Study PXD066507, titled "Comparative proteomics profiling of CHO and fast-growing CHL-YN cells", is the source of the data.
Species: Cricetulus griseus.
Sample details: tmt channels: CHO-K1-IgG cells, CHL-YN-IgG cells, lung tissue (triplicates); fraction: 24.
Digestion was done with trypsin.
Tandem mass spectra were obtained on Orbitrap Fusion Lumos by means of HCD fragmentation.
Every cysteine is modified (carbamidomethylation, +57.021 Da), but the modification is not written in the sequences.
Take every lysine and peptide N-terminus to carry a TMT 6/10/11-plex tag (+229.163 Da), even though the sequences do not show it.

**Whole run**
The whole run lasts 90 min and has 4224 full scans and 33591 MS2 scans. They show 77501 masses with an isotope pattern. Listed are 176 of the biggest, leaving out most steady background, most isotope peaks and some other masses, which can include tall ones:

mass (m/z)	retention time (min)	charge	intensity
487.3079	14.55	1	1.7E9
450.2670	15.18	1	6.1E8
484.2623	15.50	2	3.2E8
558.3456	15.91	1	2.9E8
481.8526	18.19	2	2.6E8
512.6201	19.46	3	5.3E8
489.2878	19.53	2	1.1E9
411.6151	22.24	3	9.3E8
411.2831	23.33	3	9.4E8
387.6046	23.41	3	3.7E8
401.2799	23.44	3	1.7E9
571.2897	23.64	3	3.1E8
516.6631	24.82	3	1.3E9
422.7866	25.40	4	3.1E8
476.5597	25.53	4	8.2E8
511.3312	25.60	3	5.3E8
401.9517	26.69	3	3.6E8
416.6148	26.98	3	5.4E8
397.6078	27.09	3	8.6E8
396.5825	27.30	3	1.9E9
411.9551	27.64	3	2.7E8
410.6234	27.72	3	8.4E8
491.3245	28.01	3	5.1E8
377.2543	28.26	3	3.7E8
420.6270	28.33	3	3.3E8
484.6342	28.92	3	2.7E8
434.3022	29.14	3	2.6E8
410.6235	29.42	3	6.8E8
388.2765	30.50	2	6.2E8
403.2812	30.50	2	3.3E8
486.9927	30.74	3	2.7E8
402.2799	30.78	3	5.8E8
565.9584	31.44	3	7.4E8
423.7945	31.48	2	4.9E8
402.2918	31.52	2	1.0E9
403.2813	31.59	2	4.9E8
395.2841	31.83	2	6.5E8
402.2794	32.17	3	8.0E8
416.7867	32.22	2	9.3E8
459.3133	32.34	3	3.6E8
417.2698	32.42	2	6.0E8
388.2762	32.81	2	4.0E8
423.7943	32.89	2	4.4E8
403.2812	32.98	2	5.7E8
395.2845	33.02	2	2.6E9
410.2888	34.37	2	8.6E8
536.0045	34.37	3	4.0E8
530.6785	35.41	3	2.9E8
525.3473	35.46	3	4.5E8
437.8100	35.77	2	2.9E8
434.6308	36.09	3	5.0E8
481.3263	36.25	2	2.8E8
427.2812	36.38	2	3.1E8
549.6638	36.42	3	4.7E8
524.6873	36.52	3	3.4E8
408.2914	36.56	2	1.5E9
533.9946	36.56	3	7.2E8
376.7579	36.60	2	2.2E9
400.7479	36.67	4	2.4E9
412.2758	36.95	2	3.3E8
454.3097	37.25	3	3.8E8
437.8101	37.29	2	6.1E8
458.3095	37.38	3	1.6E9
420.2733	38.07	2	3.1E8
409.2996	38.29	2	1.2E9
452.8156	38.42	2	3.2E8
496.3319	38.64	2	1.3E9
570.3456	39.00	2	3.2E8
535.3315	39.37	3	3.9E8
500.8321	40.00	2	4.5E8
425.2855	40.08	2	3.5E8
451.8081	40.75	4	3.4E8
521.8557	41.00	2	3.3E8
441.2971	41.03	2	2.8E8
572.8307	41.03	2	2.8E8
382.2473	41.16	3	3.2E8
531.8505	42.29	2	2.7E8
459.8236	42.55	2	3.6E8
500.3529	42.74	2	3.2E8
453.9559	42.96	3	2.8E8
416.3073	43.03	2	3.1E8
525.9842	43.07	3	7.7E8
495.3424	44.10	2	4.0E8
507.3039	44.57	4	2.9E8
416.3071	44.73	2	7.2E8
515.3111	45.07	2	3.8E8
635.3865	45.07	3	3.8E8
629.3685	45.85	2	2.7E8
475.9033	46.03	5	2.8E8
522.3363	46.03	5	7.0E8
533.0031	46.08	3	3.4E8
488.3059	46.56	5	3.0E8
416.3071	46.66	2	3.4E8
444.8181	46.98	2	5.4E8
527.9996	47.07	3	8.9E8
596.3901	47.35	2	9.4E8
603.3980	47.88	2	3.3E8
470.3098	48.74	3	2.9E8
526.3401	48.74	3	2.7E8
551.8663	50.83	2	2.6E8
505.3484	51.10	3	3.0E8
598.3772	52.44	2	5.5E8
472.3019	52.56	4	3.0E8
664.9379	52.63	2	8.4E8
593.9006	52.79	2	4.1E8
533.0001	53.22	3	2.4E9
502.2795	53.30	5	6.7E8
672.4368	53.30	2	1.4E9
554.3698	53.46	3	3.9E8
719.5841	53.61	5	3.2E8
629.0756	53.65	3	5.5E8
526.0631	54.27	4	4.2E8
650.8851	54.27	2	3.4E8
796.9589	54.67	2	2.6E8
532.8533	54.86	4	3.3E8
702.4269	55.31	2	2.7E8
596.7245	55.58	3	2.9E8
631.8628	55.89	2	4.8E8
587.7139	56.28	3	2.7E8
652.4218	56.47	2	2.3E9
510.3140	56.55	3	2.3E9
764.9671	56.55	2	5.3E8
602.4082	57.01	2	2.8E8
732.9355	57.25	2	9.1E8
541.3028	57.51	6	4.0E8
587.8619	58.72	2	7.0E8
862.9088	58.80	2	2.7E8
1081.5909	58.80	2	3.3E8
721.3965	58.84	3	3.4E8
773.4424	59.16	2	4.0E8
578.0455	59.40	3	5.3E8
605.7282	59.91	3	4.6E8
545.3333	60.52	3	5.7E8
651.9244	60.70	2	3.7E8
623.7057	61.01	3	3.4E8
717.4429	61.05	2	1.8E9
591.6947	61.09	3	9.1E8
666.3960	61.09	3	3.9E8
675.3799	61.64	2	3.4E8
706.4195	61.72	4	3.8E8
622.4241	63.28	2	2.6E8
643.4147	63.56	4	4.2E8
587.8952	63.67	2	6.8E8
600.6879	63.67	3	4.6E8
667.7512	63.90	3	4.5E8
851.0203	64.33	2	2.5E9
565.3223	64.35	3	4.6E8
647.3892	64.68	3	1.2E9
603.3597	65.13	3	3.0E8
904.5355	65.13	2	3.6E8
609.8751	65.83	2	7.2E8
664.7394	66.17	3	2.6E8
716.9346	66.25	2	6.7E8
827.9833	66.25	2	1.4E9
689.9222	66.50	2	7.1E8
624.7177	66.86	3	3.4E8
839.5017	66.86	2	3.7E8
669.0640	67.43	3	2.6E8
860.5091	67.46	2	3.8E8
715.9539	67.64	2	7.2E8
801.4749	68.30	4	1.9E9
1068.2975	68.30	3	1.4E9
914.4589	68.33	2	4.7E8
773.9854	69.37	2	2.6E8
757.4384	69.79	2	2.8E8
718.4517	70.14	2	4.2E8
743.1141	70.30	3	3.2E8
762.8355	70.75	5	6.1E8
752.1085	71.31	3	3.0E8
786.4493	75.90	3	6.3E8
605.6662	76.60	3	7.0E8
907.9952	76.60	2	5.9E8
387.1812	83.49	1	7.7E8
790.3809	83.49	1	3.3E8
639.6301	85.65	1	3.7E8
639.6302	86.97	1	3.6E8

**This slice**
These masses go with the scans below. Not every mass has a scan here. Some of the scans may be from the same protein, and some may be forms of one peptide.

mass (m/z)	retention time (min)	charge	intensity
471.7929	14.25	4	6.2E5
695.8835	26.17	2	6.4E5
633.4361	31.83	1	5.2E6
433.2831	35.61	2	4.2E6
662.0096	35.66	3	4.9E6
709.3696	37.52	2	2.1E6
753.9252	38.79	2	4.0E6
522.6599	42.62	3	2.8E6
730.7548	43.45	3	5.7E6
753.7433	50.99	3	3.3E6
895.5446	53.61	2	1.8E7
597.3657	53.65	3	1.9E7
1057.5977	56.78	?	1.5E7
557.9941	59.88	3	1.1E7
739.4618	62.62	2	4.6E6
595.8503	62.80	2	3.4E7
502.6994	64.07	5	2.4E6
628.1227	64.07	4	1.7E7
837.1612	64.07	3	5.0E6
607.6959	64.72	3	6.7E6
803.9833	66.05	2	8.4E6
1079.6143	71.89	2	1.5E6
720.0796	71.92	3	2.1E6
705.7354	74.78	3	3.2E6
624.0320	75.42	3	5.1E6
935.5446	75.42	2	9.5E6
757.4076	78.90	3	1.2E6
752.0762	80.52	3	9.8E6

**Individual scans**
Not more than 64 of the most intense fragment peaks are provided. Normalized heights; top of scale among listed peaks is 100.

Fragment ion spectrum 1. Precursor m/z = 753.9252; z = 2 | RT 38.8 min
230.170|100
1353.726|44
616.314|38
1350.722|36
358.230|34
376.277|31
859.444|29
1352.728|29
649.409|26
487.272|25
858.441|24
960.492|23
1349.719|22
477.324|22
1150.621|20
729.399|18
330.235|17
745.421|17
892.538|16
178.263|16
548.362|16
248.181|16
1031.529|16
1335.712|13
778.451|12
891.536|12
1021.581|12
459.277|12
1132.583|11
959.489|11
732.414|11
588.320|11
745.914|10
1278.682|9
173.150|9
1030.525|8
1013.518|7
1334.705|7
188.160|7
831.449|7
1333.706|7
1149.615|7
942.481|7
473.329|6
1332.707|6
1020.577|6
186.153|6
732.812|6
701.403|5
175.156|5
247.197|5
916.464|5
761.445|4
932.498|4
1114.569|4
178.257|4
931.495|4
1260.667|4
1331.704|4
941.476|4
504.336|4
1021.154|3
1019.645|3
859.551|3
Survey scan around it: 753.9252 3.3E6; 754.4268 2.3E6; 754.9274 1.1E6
Assignment: QEELETATK 0.99
Peak identities:
230.170,intact tag
616.314,b3
358.230,b1
376.277,y1
649.409,y4
487.272,b2
858.441,b5
477.324,y2
729.399,b4
330.235,a1
548.362,y3
778.451,y5
891.536,y6
459.277,a2
959.489,b6
588.320,a3
1030.525,b7
1149.615,y8
1020.577,y7
701.403,a4
932.498,a6+i
931.495,a6
941.476,b6-H2O

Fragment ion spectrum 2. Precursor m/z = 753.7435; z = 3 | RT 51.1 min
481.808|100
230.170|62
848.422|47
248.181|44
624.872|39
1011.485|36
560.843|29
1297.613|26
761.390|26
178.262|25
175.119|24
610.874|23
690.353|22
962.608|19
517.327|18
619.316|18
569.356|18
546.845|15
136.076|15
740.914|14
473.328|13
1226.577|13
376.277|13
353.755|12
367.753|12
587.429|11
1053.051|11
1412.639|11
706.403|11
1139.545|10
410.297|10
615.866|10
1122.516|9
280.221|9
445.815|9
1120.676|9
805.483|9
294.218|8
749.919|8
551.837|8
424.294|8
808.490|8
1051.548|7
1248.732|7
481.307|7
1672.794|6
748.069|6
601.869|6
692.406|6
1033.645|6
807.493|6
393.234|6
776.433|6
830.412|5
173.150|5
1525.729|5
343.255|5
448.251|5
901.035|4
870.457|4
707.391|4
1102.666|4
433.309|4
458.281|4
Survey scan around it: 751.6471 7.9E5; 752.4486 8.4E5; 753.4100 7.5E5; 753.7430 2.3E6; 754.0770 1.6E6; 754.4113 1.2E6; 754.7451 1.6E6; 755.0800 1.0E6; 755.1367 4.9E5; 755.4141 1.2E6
Assignment: KFLDASQYSAAGNSSVR 0.99
Peak identities:
481.808,b4²⁺
230.170,intact tag
848.422,y9
624.872,b7²⁺
1011.485,y10
560.843,b6²⁺
1297.613,y13
761.390,y8
175.119,y1
690.353,y7
962.608,b4
517.327,b5²⁺
619.316,y6
136.076,immonium Y
740.914,b9-H2O²⁺
1226.577,y12
367.753,b2²⁺
587.429,b1
1412.639,y14
706.403,b8²⁺
1139.545,y11
615.866,b7-H2O²⁺
1122.516,y11-NH3
1120.676,b6
294.218,b1²⁺
749.919,b9²⁺
551.837,b6-H2O²⁺
424.294,b3²⁺
1248.732,b7
1672.794,y16
748.069,prec-NH3³⁺
1033.645,b5
776.433,b10-H2O²⁺
830.412,y9-H2O
1525.729,y15
448.251,y4
1102.666,b6-H2O

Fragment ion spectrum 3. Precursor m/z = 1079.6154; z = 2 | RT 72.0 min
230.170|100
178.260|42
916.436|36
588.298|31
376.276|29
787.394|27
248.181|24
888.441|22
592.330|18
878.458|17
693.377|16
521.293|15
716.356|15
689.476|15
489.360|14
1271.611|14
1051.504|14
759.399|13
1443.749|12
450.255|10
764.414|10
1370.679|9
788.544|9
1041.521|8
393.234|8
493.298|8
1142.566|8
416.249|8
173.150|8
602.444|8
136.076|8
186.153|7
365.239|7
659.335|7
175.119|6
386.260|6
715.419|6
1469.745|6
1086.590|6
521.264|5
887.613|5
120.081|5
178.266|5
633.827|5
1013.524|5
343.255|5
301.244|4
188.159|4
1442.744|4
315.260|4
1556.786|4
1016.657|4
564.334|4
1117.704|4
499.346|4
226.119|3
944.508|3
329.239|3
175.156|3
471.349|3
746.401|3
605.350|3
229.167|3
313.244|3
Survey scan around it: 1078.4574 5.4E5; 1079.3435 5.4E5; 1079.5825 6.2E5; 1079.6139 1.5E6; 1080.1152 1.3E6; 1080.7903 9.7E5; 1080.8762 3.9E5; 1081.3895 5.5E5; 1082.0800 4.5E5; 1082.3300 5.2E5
Assignment: YGAATANYTEVVSLLK 0.99
Peak identities:
230.170,intact tag
376.276,y1
592.330,b4
878.458,b7
693.377,b5
521.293,b3
689.476,y4
489.360,y2
1271.611,b10
450.255,b2
764.414,b6
1370.679,b11
788.544,y5
1041.521,b8
393.234,b1
493.298,a3
1142.566,b9
602.444,y3
136.076,immonium Y
365.239,a1
1469.745,b12
887.613,y6
1013.524,a8
1556.786,b13
1016.657,y7
564.334,a4
1117.704,y8
471.349,y2-H2O
746.401,b6-H2O

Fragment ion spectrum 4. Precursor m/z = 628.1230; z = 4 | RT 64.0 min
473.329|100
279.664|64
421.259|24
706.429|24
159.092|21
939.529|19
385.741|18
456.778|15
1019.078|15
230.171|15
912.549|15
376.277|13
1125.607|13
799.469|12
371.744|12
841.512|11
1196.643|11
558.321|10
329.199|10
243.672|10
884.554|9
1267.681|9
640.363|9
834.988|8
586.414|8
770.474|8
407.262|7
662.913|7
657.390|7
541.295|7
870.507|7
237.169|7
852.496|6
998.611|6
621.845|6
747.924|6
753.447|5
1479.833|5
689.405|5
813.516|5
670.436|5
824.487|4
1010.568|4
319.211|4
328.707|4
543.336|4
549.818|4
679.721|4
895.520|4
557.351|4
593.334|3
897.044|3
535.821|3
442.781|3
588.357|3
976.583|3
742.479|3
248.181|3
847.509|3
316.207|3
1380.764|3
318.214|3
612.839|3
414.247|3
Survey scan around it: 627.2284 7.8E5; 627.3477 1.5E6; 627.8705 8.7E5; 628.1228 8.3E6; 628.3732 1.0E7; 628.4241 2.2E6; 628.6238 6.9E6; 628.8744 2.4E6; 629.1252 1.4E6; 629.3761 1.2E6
Assignment: RGDVLAAWSGIRPLVTDPK 0.99
Peak identities:
473.329,y2
279.664,b3²⁺
421.259,b6²⁺
706.429,y11²⁺
159.092,immonium W
385.741,b5²⁺
456.778,b7²⁺
1019.078,b17²⁺
230.171,intact tag
912.549,b7
376.277,y1
799.469,y12²⁺
841.512,b6
558.321,b3
329.199,b4²⁺
884.554,a7
640.363,b4-NH3
834.988,y13²⁺
770.474,b5
662.913,y10²⁺
657.390,b4
541.295,b3-NH3
870.507,y14²⁺
237.169,y2²⁺
852.496,b14-H2O²⁺
998.611,y7
621.845,b10²⁺
747.924,b12-NH3²⁺
753.447,b5-NH3
689.405,y4
813.516,a6
824.487,b6-NH3
1010.568,b17-NH3²⁺
549.818,b8²⁺
679.721,b17³⁺
895.520,b7-NH3
593.334,b9²⁺
588.357,y3
976.583,y16²⁺
742.479,a5
612.839,b10-H2O²⁺
414.247,int(SGIR)

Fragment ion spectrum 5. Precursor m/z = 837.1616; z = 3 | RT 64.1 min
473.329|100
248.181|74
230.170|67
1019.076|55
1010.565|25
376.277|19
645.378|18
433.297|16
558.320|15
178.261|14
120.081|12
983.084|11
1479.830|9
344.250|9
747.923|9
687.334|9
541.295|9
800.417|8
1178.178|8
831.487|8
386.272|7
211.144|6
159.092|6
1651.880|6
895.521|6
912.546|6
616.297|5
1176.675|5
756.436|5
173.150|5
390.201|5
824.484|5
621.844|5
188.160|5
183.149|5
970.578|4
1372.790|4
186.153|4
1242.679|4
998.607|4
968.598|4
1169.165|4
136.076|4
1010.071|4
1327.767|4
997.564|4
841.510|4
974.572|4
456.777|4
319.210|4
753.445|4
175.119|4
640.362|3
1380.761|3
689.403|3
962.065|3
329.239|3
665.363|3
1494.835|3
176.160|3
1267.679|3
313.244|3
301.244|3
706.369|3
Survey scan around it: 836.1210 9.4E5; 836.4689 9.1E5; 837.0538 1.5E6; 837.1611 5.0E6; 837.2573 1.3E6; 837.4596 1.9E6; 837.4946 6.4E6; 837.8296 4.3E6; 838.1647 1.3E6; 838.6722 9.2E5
The same neutral mass as scan 4, at another charge and at about the same time. The peaks in common include that scan's b7, b7²⁺, b10²⁺, b17²⁺, y1, y2, y4 and y7.
Assignment: RGDVLAAWSGIRPLVTDPK 0.99
Peak identities:
473.329,y2
230.170,intact tag
1019.076,b17²⁺
1010.565,b17-NH3²⁺
376.277,y1
558.320,b3
747.923,b12-NH3²⁺
541.295,b3-NH3
831.487,prec-NH3³⁺
386.272,b1
211.144,int(PL)
159.092,immonium W
895.521,b7-NH3
912.546,b7
756.436,b12²⁺
824.484,b6-NH3
621.844,b10²⁺
183.149,int(PL-CO)
1242.679,b10
998.607,y7
1010.071,b17-H2O²⁺
841.510,b6
456.777,b7²⁺
753.445,b5-NH3
640.362,b4-NH3
689.403,y4
1494.835,b12-NH3

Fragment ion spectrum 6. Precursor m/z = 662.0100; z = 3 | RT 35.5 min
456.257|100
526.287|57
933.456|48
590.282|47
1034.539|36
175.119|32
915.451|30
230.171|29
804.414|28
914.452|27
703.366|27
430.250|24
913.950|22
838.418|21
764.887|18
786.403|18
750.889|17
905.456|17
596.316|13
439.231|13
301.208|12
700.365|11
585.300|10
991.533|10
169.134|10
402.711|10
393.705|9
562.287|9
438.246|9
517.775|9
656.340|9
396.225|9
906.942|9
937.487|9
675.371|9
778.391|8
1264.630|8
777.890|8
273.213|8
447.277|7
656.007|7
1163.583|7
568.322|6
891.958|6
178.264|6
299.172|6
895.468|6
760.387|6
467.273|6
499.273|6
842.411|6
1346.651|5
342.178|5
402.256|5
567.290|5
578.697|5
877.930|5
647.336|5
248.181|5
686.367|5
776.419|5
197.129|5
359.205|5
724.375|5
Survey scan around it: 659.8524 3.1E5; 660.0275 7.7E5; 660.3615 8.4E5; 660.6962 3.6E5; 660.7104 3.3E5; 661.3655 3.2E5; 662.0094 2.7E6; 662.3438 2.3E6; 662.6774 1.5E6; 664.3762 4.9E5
Assignment: AECLTEPVNREPPSR 0.99
Peak identities:
456.257,y4
526.287,y9²⁺
933.456,b6
590.282,b3
1034.539,y9-NH3
175.119,y1
915.451,b6-H2O
230.171,intact tag
804.414,b5
703.366,b4
430.250,b2
838.418,y7-NH3
764.887,b11²⁺
786.403,b5-H2O
905.456,b14²⁺
596.316,int(PVNRE)
439.231,y4-NH3
301.208,b1
700.365,b10²⁺
585.300,y5
169.134,int(PV-CO)
562.287,a3
438.246,y4-H2O
517.775,y9-NH3²⁺
656.340,prec-NH3³⁺
937.487,y8-NH3
675.371,a4
778.391,y13²⁺+i
1264.630,y11-NH3
777.890,y13²⁺
273.213,a1
656.007,prec-H2O³⁺
1163.583,y10-NH3
467.273,int(PVNR)
842.411,y14²⁺
342.178,y3-NH3
402.256,a2
567.290,y5-H2O
776.419,a5
197.129,int(PV)
359.205,y3
724.375,y6-NH3

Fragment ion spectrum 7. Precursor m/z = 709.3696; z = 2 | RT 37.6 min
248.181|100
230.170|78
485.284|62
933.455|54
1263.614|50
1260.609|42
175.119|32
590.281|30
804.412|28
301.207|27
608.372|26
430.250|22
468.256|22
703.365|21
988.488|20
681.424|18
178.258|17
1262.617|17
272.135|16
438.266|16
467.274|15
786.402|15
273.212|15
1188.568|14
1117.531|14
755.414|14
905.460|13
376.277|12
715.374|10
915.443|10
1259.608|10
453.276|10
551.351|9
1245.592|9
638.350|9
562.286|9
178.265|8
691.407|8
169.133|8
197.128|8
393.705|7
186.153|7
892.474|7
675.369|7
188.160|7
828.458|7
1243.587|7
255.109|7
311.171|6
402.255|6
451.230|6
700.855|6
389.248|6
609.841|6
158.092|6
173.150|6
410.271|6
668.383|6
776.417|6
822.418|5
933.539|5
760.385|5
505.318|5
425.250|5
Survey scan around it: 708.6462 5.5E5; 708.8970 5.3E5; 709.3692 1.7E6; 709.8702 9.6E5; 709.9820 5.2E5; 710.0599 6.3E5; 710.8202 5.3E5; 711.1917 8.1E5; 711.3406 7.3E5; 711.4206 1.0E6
Compared with scan 6, the neutral mass is about 566.28 Da lighter. The peaks in common include that scan's b1, b2, b3, b4, b5, b6 and y1.
Assignment: AECLTEPVNR 0.99
Peak identities:
230.170,intact tag
485.284,y4
933.455,b6
175.119,y1
590.281,b3
804.412,b5
301.207,b1
430.250,b2
468.256,y4-NH3
703.365,b4
988.488,y8
272.135,y2-NH3
467.274,y4-H2O
786.402,b5-H2O
273.212,a1
1117.531,y9
905.460,a6
715.374,y6
915.443,b6-H2O
562.286,a3
169.133,int(PV-CO)
197.128,int(PV)
675.369,a4
828.458,y7
311.171,int(PVN)
402.255,a2
700.855,prec-NH3²⁺
158.092,y1-NH3
776.417,a5

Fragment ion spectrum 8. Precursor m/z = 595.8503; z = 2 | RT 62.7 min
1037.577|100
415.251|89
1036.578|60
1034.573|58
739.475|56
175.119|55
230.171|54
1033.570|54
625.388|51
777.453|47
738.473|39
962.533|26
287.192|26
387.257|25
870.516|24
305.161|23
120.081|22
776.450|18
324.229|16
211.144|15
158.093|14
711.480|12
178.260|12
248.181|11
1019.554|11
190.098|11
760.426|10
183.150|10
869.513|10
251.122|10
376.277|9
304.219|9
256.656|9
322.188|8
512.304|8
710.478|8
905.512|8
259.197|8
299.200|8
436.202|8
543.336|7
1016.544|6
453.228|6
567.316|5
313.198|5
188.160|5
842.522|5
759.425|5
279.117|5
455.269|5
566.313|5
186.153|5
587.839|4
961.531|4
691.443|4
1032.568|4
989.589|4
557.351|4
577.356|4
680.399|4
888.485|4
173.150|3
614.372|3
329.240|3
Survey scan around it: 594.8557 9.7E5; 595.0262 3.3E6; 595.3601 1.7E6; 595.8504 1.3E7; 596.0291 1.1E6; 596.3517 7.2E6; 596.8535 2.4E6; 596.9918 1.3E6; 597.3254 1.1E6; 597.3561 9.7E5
Assignment: GQPLLMFR 0.99
Peak identities:
415.251,b2
175.119,y1
230.171,intact tag
625.388,b4
738.473,b5
287.192,b1
387.257,a2
305.161,y2-NH3
120.081,immonium F
776.450,y6
324.229,int(PLL)
158.093,y1-NH3
869.513,b6
322.188,y2
512.304,b3
710.478,a5
259.197,a1
436.202,y3-NH3
453.228,y3
759.425,y6-NH3
455.269,int(PLLM)
566.313,y4

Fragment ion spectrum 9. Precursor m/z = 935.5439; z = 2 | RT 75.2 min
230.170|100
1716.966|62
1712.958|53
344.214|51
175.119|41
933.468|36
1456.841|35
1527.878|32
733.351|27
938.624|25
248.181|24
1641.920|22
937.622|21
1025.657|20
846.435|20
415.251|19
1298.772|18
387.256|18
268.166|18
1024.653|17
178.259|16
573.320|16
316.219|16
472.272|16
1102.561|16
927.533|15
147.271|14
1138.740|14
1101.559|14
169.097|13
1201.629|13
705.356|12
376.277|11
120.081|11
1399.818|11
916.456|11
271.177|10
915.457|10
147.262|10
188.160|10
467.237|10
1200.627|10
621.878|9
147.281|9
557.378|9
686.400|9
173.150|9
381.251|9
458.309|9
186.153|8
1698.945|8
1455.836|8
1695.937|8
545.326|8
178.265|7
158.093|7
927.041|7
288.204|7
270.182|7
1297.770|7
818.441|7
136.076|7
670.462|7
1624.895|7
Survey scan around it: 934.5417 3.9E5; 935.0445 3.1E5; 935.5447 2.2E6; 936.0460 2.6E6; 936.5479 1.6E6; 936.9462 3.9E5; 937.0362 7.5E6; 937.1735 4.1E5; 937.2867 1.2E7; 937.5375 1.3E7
Assignment: NAGTCLSPAVIVGLLR 0.99
Peak identities:
230.170,intact tag
344.214,b1
175.119,y1
933.468,b7
733.351,b5
938.624,y9+i
937.622,y9
1025.657,y10+i
846.435,b6
415.251,b2
387.256,a2
268.166,int(PAV)
1024.653,y10
573.320,b4
316.219,a1
472.272,b3
1102.561,b9+i
1101.559,b9
1201.629,b10+i
705.356,a5
916.456,b7-H2O+i
271.177,y2-NH3
915.457,b7-H2O
1200.627,b10
557.378,y5
381.251,int(PAVI)
458.309,y4
1455.836,y14
545.326,a4
158.093,y1-NH3
288.204,y2
270.182,int(IVG)
1297.770,y12
818.441,a6
670.462,y6

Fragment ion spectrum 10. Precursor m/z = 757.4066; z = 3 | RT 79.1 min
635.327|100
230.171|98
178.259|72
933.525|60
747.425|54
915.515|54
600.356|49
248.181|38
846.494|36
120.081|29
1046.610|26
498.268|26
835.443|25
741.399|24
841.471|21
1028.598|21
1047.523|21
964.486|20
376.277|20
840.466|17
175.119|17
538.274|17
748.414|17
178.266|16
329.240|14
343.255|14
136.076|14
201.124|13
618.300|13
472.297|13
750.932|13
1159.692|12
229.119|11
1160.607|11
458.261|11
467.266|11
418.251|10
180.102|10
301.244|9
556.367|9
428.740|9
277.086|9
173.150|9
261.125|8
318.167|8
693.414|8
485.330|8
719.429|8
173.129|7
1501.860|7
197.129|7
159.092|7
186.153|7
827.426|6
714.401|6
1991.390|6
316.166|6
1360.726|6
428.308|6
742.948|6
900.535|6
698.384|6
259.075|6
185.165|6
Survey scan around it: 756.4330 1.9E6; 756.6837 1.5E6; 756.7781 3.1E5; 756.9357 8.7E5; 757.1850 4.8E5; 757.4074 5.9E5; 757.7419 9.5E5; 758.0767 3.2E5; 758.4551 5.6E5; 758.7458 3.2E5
Assignment: LEQFVSILM[+15.9949]ESIPPREH 0.99
Peak identities:
635.327,y5
230.171,intact tag
933.525,b6
747.425,b4
915.515,b6-H2O
600.356,b3
846.494,b5
120.081,immonium F
1046.610,b7
835.443,y7
1028.598,b7-H2O
1047.523,y9-CH4SO
964.486,y8
538.274,y4
748.414,y6
343.255,b1
201.124,int(SI)
618.300,y5-NH3
472.297,b2
1159.692,b8
1160.607,y10-CH4SO
277.086,int(M[+15.9949]E)
261.125,y4-NH3²⁺
318.167,y5²⁺
719.429,a4
173.129,int(SI-CO)
827.426,y14-NH3²⁺
1360.726,y12-CH4SO
259.075,int(M[+15.9949]E-H2O)

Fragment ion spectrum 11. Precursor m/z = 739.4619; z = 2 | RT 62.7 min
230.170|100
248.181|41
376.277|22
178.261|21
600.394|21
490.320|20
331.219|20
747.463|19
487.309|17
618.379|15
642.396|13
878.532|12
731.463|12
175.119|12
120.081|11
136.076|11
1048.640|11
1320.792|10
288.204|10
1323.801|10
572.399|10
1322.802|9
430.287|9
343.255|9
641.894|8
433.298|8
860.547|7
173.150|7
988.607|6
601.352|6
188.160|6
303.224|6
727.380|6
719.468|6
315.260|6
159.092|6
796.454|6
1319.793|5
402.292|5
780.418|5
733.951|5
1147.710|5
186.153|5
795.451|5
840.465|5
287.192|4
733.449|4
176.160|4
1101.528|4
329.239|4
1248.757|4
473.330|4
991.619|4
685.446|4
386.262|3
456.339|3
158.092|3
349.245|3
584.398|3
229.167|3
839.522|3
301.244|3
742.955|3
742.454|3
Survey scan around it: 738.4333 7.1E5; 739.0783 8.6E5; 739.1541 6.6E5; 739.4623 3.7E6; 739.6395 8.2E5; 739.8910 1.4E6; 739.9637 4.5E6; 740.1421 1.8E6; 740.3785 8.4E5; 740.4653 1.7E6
Assignment: TVGLFLQGGK 0.99
Peak identities:
230.170,intact tag
376.277,y1
600.394,b4
490.320,y3
331.219,b1
747.463,b5
487.309,b3
618.379,y4
878.532,y6
731.463,y5
120.081,immonium F
1048.640,y8
572.399,a4
430.287,b2
433.298,y2
860.547,b6
988.607,b7
601.352,y4-NH3
303.224,a1
719.468,a5
402.292,a2
1147.710,y9
991.619,y7

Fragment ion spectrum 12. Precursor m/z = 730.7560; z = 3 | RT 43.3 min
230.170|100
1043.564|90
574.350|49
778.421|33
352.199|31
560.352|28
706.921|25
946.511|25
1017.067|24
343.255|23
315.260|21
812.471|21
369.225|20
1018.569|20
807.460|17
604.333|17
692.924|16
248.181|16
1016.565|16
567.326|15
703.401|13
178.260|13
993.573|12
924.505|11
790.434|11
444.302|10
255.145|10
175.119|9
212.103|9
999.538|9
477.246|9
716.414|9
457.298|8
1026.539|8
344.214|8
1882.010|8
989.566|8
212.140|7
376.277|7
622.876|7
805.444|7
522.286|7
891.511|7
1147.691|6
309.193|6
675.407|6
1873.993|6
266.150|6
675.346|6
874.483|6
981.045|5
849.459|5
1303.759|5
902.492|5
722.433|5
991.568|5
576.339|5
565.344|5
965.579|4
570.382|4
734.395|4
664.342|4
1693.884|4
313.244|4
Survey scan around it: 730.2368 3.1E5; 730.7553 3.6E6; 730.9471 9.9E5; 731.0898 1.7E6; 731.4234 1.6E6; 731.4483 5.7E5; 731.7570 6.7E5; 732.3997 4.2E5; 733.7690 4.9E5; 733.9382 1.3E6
Assignment: ITCVSKPPAPNPTPPR 0.99
Peak identities:
230.170,intact tag
1043.564,y10
574.350,b6²⁺
778.421,y7
352.199,y3-NH3
706.921,b9²⁺
946.511,y9
343.255,b1
315.260,a1
812.471,b11²⁺
369.225,y3
604.333,b3
567.326,y5
703.401,b4
924.505,y15²⁺
790.434,b5
444.302,b2
255.145,y2-NH3
175.119,y1
212.103,int(PN)
477.246,int(PPAPN)
1026.539,y10-NH3
622.876,b7²⁺
522.286,y10²⁺
1147.691,b6
675.407,a4
266.150,int(PPA)
849.459,y8
576.339,a3
565.344,b6-H2O²⁺
664.342,y6-NH3

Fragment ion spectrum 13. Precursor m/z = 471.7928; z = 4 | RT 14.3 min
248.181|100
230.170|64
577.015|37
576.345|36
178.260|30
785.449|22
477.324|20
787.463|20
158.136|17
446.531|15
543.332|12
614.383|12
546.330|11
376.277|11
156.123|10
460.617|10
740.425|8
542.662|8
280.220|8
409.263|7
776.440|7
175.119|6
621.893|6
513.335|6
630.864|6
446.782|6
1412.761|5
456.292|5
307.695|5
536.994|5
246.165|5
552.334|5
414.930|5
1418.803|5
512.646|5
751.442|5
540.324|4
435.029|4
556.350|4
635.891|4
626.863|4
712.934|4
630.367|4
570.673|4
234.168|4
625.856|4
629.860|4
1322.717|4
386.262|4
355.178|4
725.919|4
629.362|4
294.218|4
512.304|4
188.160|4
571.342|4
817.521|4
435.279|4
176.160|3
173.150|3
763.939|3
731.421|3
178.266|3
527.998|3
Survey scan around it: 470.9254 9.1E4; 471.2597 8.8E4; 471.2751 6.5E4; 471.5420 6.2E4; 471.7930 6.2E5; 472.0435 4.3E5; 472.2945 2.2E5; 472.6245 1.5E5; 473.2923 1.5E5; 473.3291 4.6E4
Assignment: none found

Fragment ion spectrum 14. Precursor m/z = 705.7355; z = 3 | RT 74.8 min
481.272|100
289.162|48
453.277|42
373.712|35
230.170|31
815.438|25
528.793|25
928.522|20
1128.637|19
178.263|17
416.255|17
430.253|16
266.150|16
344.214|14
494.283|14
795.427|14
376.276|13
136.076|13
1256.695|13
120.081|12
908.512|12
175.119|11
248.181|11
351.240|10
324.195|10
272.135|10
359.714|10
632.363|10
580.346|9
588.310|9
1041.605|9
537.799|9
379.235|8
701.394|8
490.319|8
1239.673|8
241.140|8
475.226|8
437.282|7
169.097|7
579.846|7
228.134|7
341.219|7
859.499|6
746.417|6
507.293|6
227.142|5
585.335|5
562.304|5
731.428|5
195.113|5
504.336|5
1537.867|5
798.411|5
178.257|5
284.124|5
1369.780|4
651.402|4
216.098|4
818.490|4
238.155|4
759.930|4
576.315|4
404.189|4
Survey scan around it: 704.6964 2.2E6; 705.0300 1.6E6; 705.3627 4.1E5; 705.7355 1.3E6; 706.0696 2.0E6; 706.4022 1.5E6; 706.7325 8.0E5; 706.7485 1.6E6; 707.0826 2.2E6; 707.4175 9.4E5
Assignment: GGHPPAIQSLINLLADNR 0.99
Peak identities:
481.272,b3
289.162,y2
453.277,a3
373.712,b6²⁺
230.170,intact tag
815.438,y7
528.793,b9-H2O²⁺
928.522,y8
1128.637,y10
430.253,b7²⁺
266.150,int(PPA)
344.214,b2
494.283,b8²⁺
1256.695,y11
175.119,y1
272.135,y2-NH3
588.310,y5
1041.605,y9
537.799,b9²⁺
379.235,int(PPAI)
701.394,y6
1239.673,y11-NH3
241.140,b3²⁺
475.226,y4
169.097,int(PA)
228.134,int(IN)
341.219,int(LIN)
859.499,b7
746.417,b6
507.293,int(PPAIQ)
585.335,b10-H2O²⁺
195.113,int(PP)
1537.867,y14
798.411,y7-NH3
1369.780,y12
216.098,int(QS)
404.189,y3

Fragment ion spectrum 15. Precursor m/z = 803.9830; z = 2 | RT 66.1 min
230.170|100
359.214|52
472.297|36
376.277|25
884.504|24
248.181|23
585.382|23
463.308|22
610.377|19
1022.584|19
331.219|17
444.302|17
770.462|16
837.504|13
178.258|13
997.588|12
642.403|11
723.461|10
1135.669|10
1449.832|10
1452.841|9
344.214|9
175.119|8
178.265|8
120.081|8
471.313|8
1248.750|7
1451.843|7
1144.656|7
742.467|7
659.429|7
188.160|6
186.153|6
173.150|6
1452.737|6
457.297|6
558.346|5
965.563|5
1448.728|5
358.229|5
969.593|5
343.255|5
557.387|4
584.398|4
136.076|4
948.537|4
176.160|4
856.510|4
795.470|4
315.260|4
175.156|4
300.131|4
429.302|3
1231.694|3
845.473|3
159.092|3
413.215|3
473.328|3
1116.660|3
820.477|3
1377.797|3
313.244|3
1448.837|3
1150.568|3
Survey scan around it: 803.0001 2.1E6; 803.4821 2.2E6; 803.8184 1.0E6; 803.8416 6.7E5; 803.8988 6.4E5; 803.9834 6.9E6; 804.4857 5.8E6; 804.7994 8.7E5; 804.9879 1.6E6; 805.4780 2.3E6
Assignment: EILGQNLFSK 0.99
Peak identities:
230.170,intact tag
359.214,b1
472.297,b2
376.277,y1
884.504,b6
585.382,b3
463.308,y2
610.377,y3
1022.584,y7
331.219,a1
444.302,a2
770.462,b5
837.504,y5
997.588,b7
642.403,b4
723.461,y4
1135.669,y8
120.081,immonium F
1248.750,y9
1144.656,b8
742.467,a5
965.563,y6
969.593,a7
557.387,a3
948.537,y6-NH3
856.510,a6
795.470,prec-NH3²⁺
300.131,int(GQN)
1231.694,b9
413.215,int(LGQN)
1116.660,a8
820.477,y5-NH3

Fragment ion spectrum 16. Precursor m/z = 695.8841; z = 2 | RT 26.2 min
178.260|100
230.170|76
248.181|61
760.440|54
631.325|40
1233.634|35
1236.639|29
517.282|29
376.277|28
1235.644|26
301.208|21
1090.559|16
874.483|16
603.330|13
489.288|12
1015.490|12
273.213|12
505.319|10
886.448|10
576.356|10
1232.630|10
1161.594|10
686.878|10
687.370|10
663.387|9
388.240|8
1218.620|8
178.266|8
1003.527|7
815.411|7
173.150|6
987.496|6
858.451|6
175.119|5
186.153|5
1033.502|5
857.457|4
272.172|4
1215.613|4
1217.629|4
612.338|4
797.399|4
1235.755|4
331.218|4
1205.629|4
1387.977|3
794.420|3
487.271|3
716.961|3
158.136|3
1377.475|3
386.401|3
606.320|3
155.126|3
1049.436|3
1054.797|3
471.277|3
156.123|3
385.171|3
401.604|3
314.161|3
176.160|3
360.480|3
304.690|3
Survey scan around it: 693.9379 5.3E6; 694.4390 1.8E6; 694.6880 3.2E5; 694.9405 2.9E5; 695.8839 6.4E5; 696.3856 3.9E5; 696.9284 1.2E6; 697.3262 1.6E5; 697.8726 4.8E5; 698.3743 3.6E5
Assignment: ASENPSAEK 0.99
Peak identities:
230.170,intact tag
760.440,y5
631.325,b4
517.282,b3
376.277,y1
301.208,b1
1090.559,y8
874.483,y6
603.330,a4
489.288,a3
1015.490,b8
273.213,a1
505.319,y2
886.448,b7
576.356,y3
686.878,prec-H2O²⁺
687.370,prec-NH3²⁺
663.387,y4
388.240,b2
1003.527,y7
815.411,b6
987.496,a8
858.451,a7
857.457,y6-NH3
797.399,b6-H2O
385.171,int(PSAE)

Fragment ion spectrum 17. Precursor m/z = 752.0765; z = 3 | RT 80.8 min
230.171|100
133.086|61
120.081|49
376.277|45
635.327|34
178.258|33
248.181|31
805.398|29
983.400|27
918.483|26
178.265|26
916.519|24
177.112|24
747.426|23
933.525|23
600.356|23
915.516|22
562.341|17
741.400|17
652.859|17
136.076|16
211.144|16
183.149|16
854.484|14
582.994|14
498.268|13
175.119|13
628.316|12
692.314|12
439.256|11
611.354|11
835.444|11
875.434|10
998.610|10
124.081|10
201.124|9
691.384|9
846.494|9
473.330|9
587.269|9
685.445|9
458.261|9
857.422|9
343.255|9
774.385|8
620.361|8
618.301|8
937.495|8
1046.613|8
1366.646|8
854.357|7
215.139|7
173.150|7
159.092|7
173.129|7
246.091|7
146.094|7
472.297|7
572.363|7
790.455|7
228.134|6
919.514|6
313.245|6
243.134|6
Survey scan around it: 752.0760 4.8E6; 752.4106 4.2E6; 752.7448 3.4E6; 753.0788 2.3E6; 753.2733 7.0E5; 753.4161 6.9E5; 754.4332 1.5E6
Compared with scan 10, the neutral mass is about 15.99 Da lighter. The peaks in common include scan 10's b2, b3, b4, b5, b6, b7, y5 and y7.
Assignment: LEQFVSILMESIPPREH 0.99
Peak identities:
230.171,intact tag
120.081,immonium F
635.327,y5
916.519,b6-H2O+i
747.426,b4
933.525,b6
600.356,b3
915.516,b6-H2O
835.444,y7
846.494,b5
343.255,b1
618.301,y5-NH3
1046.613,b7
472.297,b2
572.363,a3

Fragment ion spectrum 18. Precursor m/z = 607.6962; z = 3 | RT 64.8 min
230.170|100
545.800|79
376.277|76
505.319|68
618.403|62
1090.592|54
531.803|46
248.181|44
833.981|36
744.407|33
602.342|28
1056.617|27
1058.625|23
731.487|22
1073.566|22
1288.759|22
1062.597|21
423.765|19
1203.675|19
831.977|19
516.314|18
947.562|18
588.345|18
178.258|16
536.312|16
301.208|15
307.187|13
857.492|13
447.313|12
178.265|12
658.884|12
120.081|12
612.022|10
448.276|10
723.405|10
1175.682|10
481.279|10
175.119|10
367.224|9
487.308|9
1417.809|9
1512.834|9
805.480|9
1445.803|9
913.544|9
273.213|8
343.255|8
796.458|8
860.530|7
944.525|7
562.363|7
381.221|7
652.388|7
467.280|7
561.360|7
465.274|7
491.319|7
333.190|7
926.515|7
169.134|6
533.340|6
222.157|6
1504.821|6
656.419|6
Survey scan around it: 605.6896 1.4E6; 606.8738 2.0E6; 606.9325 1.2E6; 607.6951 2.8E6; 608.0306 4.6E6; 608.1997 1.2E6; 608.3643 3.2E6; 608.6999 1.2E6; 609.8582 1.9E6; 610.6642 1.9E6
Assignment: FRPMISEIIEK 0.99
Peak identities:
230.170,intact tag
545.800,b7²⁺
376.277,y1
505.319,y2
618.403,y3
1090.592,b7
744.407,b4-NH3
602.342,b8²⁺
731.487,y4
1073.566,b7-NH3
1062.597,a7
1203.675,b8
516.314,b2-NH3
947.562,y6
307.187,b3-NH3²⁺
857.492,b5-NH3
658.884,b9²⁺
120.081,immonium F
723.405,b10²⁺
1175.682,a8
481.279,b6²⁺
487.308,y2-H2O
1417.809,a10
1445.803,b10
860.530,y5
944.525,b6-NH3
381.221,b4²⁺
533.340,b2

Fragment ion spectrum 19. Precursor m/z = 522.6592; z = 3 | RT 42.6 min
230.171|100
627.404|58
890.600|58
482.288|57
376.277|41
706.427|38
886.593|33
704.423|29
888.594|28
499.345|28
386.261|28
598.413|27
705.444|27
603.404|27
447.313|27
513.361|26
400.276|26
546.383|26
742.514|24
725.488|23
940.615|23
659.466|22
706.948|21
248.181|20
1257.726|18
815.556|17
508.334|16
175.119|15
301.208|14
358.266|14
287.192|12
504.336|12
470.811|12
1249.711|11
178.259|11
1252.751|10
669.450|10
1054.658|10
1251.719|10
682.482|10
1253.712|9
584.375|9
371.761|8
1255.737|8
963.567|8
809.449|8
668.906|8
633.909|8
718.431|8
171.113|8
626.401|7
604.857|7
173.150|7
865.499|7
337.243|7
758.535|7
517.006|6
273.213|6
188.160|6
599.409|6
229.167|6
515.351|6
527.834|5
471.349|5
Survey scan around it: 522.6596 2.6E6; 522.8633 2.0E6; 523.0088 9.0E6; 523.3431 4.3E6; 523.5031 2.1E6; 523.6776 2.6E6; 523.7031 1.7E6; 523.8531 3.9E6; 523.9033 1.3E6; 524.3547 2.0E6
Assignment: NKFDVQK 0.90
Peak identities:
230.171,intact tag
482.288,b4²⁺
376.277,y1
603.404,y3
358.266,y1-H2O
504.336,y2
963.567,b4
718.431,y4
865.499,y5

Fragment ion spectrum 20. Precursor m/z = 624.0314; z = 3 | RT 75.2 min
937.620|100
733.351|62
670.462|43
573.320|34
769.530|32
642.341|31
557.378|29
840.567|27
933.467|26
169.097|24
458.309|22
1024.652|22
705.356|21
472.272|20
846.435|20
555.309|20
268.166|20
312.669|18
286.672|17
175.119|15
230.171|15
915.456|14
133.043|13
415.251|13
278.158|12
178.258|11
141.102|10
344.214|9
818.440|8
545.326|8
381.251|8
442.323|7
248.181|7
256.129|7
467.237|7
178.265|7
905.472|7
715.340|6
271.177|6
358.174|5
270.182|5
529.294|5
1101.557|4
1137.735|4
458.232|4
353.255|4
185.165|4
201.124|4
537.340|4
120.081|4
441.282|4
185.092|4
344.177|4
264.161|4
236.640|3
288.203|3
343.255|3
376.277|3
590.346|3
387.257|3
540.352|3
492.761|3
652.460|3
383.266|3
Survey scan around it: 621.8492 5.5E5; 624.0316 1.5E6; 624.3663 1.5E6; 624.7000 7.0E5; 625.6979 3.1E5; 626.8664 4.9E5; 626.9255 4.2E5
The same neutral mass as scan 9, in a different charge state and at about the same time. Shared peaks include scan 9's b9, y1, y2, y4, y5, y6, y9 and y10.
Assignment: NAGTCLSPAVIVGLLR 0.99
Peak identities:
937.620,y9
733.351,b5
670.462,y6
573.320,b4
769.530,y7
557.378,y5
840.567,y8
933.467,b7
169.097,int(PA)
458.309,y4
1024.652,y10
705.356,a5
472.272,b3
846.435,b6
555.309,b4-H2O
268.166,int(PAV)
175.119,y1
230.171,intact tag
915.456,b7-H2O
133.043,immonium C(cam)
415.251,b2
141.102,int(PA-CO)
344.214,b1
818.440,a6
545.326,a4
381.251,int(PAVI)
256.129,int(SPA)
905.472,a7
715.340,b5-H2O
271.177,y2-NH3
270.182,int(IVG)
1101.557,b9
1137.735,y11
201.124,int(LS)
537.340,int(PAVIVG)
441.282,y4-NH3
185.092,int(SP)
288.203,y2
387.257,a2
540.352,y5-NH3
383.266,int(AVIV)

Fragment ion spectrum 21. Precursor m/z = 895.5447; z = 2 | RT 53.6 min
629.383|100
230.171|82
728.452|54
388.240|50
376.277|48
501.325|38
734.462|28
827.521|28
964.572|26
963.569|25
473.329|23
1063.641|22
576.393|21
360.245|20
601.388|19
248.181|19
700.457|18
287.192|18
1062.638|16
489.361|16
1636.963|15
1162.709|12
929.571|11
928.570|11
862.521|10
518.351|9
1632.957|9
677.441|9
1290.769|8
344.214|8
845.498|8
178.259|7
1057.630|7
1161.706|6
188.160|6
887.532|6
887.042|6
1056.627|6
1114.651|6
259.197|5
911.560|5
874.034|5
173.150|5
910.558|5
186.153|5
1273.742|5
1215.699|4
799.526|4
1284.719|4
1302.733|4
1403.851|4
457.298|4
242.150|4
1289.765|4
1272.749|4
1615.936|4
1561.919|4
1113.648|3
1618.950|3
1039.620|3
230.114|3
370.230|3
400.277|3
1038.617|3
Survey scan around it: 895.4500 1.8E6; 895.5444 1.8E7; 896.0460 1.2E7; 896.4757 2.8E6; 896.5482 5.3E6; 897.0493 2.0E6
Assignment: GTIQVVTQGTSLK 0.99
Peak identities:
629.383,b4
230.171,intact tag
728.452,b5
388.240,b2
376.277,y1
501.325,b3
734.462,y5
827.521,b6
964.572,y7+i
963.569,y7
473.329,a3
576.393,y3
360.245,a2
601.388,a4
700.457,a5
287.192,b1
1062.638,y8
489.361,y2
929.571,b7+i
928.570,b7
862.521,y6
677.441,y4
845.498,y6-NH3
1057.630,b8+i
1161.706,y9
1056.627,b8
259.197,a1
911.560,b7-H2O+i
910.558,b7-H2O
1273.742,y10-NH3+i
799.526,a6
242.150,int(IQ)
1289.765,y10
1272.749,y10-NH3
1113.648,b9
1039.620,b8-H2O+i
230.114,int(TQ)
370.230,b2-H2O
1038.617,b8-H2O

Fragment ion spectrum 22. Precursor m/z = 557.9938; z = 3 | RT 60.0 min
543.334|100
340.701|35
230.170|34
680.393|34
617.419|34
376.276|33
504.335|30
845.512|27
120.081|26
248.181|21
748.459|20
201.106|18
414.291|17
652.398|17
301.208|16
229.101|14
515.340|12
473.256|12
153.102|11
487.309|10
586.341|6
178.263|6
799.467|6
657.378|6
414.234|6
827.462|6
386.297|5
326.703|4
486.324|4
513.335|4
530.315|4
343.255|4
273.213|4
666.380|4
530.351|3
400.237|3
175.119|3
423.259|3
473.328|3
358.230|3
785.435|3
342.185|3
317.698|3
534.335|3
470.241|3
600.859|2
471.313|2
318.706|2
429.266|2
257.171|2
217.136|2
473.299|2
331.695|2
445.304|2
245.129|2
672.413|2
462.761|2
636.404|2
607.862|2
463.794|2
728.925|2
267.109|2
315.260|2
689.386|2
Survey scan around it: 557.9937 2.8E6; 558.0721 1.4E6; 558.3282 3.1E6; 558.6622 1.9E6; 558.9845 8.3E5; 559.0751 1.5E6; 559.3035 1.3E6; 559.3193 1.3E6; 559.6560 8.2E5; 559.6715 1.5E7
Assignment: ALEHFPMLQK 0.99
Peak identities:
543.334,b3
340.701,b4²⁺
230.170,intact tag
680.393,b4
617.419,y3
376.276,y1
504.335,y2
845.512,y5
120.081,immonium F
748.459,y4
201.106,int(PM-CO)
414.291,b2
652.398,a4
301.208,b1
229.101,int(PM)
515.340,a3
487.309,y2-NH3
799.467,a5
414.234,b5²⁺
827.462,b5
386.297,a2
486.324,y2-H2O
273.213,a1
423.259,y5²⁺
342.185,int(PML)
470.241,int(PMLQ)
331.695,b4-H2O²⁺
245.129,int(FP)
462.761,b6²⁺
267.109,int(EH)

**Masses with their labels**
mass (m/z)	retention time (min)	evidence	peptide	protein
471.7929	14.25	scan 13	unassigned	-
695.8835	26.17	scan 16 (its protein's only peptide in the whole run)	ASENPSAEK	Zfyve26 (rests on one peptide)
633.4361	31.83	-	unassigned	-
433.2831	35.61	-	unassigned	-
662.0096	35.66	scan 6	AECLTEPVNREPPSR	Gpd2
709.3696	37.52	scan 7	AECLTEPVNR	Gpd2
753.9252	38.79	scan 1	QEELETATK	Gpd2
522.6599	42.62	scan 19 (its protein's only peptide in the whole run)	NKFDVQK	Hbs1l (rests on one peptide)
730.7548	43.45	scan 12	ITCVSKPPAPNPTPPR	Map2k3
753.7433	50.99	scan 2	KFLDASQYSAAGNSSVR	Exoc4
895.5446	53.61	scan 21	GTIQVVTQGTSLK	Phgdh
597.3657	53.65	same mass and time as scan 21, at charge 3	GTIQVVTQGTSLK	Phgdh
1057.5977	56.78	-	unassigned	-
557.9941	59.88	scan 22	ALEHFPMLQK	Gpd2
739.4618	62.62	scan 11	TVGLFLQGGK	Gpd2
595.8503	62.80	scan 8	GQPLLMFR	Phgdh
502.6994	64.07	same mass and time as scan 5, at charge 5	RGDVLAAWSGIRPLVTDPK	Gpd2
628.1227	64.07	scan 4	RGDVLAAWSGIRPLVTDPK	Gpd2
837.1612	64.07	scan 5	RGDVLAAWSGIRPLVTDPK	Gpd2
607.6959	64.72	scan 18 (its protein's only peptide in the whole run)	FRPMISEIIEK	Transmembrane protein 126A (A0A061IB23) (rests on one peptide)
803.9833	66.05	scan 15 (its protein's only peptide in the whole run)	EILGQNLFSK	Protein HTATIP2 (A0A061IB05) (rests on one peptide)
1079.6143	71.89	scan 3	YGAATANYTEVVSLLK	Gpd2
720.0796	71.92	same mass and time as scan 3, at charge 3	YGAATANYTEVVSLLK	Gpd2
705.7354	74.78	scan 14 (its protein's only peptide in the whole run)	GGHPPAIQSLINLLADNR	Ncoa5 (rests on one peptide)
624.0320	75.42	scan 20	NAGTCLSPAVIVGLLR	Phgdh
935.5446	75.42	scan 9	NAGTCLSPAVIVGLLR	Phgdh
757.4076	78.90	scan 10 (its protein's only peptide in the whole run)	LEQFVSILM[+15.9949]ESIPPREH	Pnp (rests on one peptide)
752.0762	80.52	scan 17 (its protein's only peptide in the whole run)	LEQFVSILMESIPPREH	Pnp (rests on one peptide)

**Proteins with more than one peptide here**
- Scans 1, 3, 4, 5, 6, 7, 11 and 22: 7 peptides of Glycerol-3-phosphate dehydrogenase (Gpd2, G3HT22). These scans cover residues 43-57, 200-209, 239-254, 391-409, 464-473 and 589-597 of its 727 residues.
- Scans 8, 9, 20 and 21: 3 peptides of D-3-phosphoglycerate dehydrogenase (Phgdh, G3HP75). These scans cover residues 352-380 and 462-469 of its 533 residues.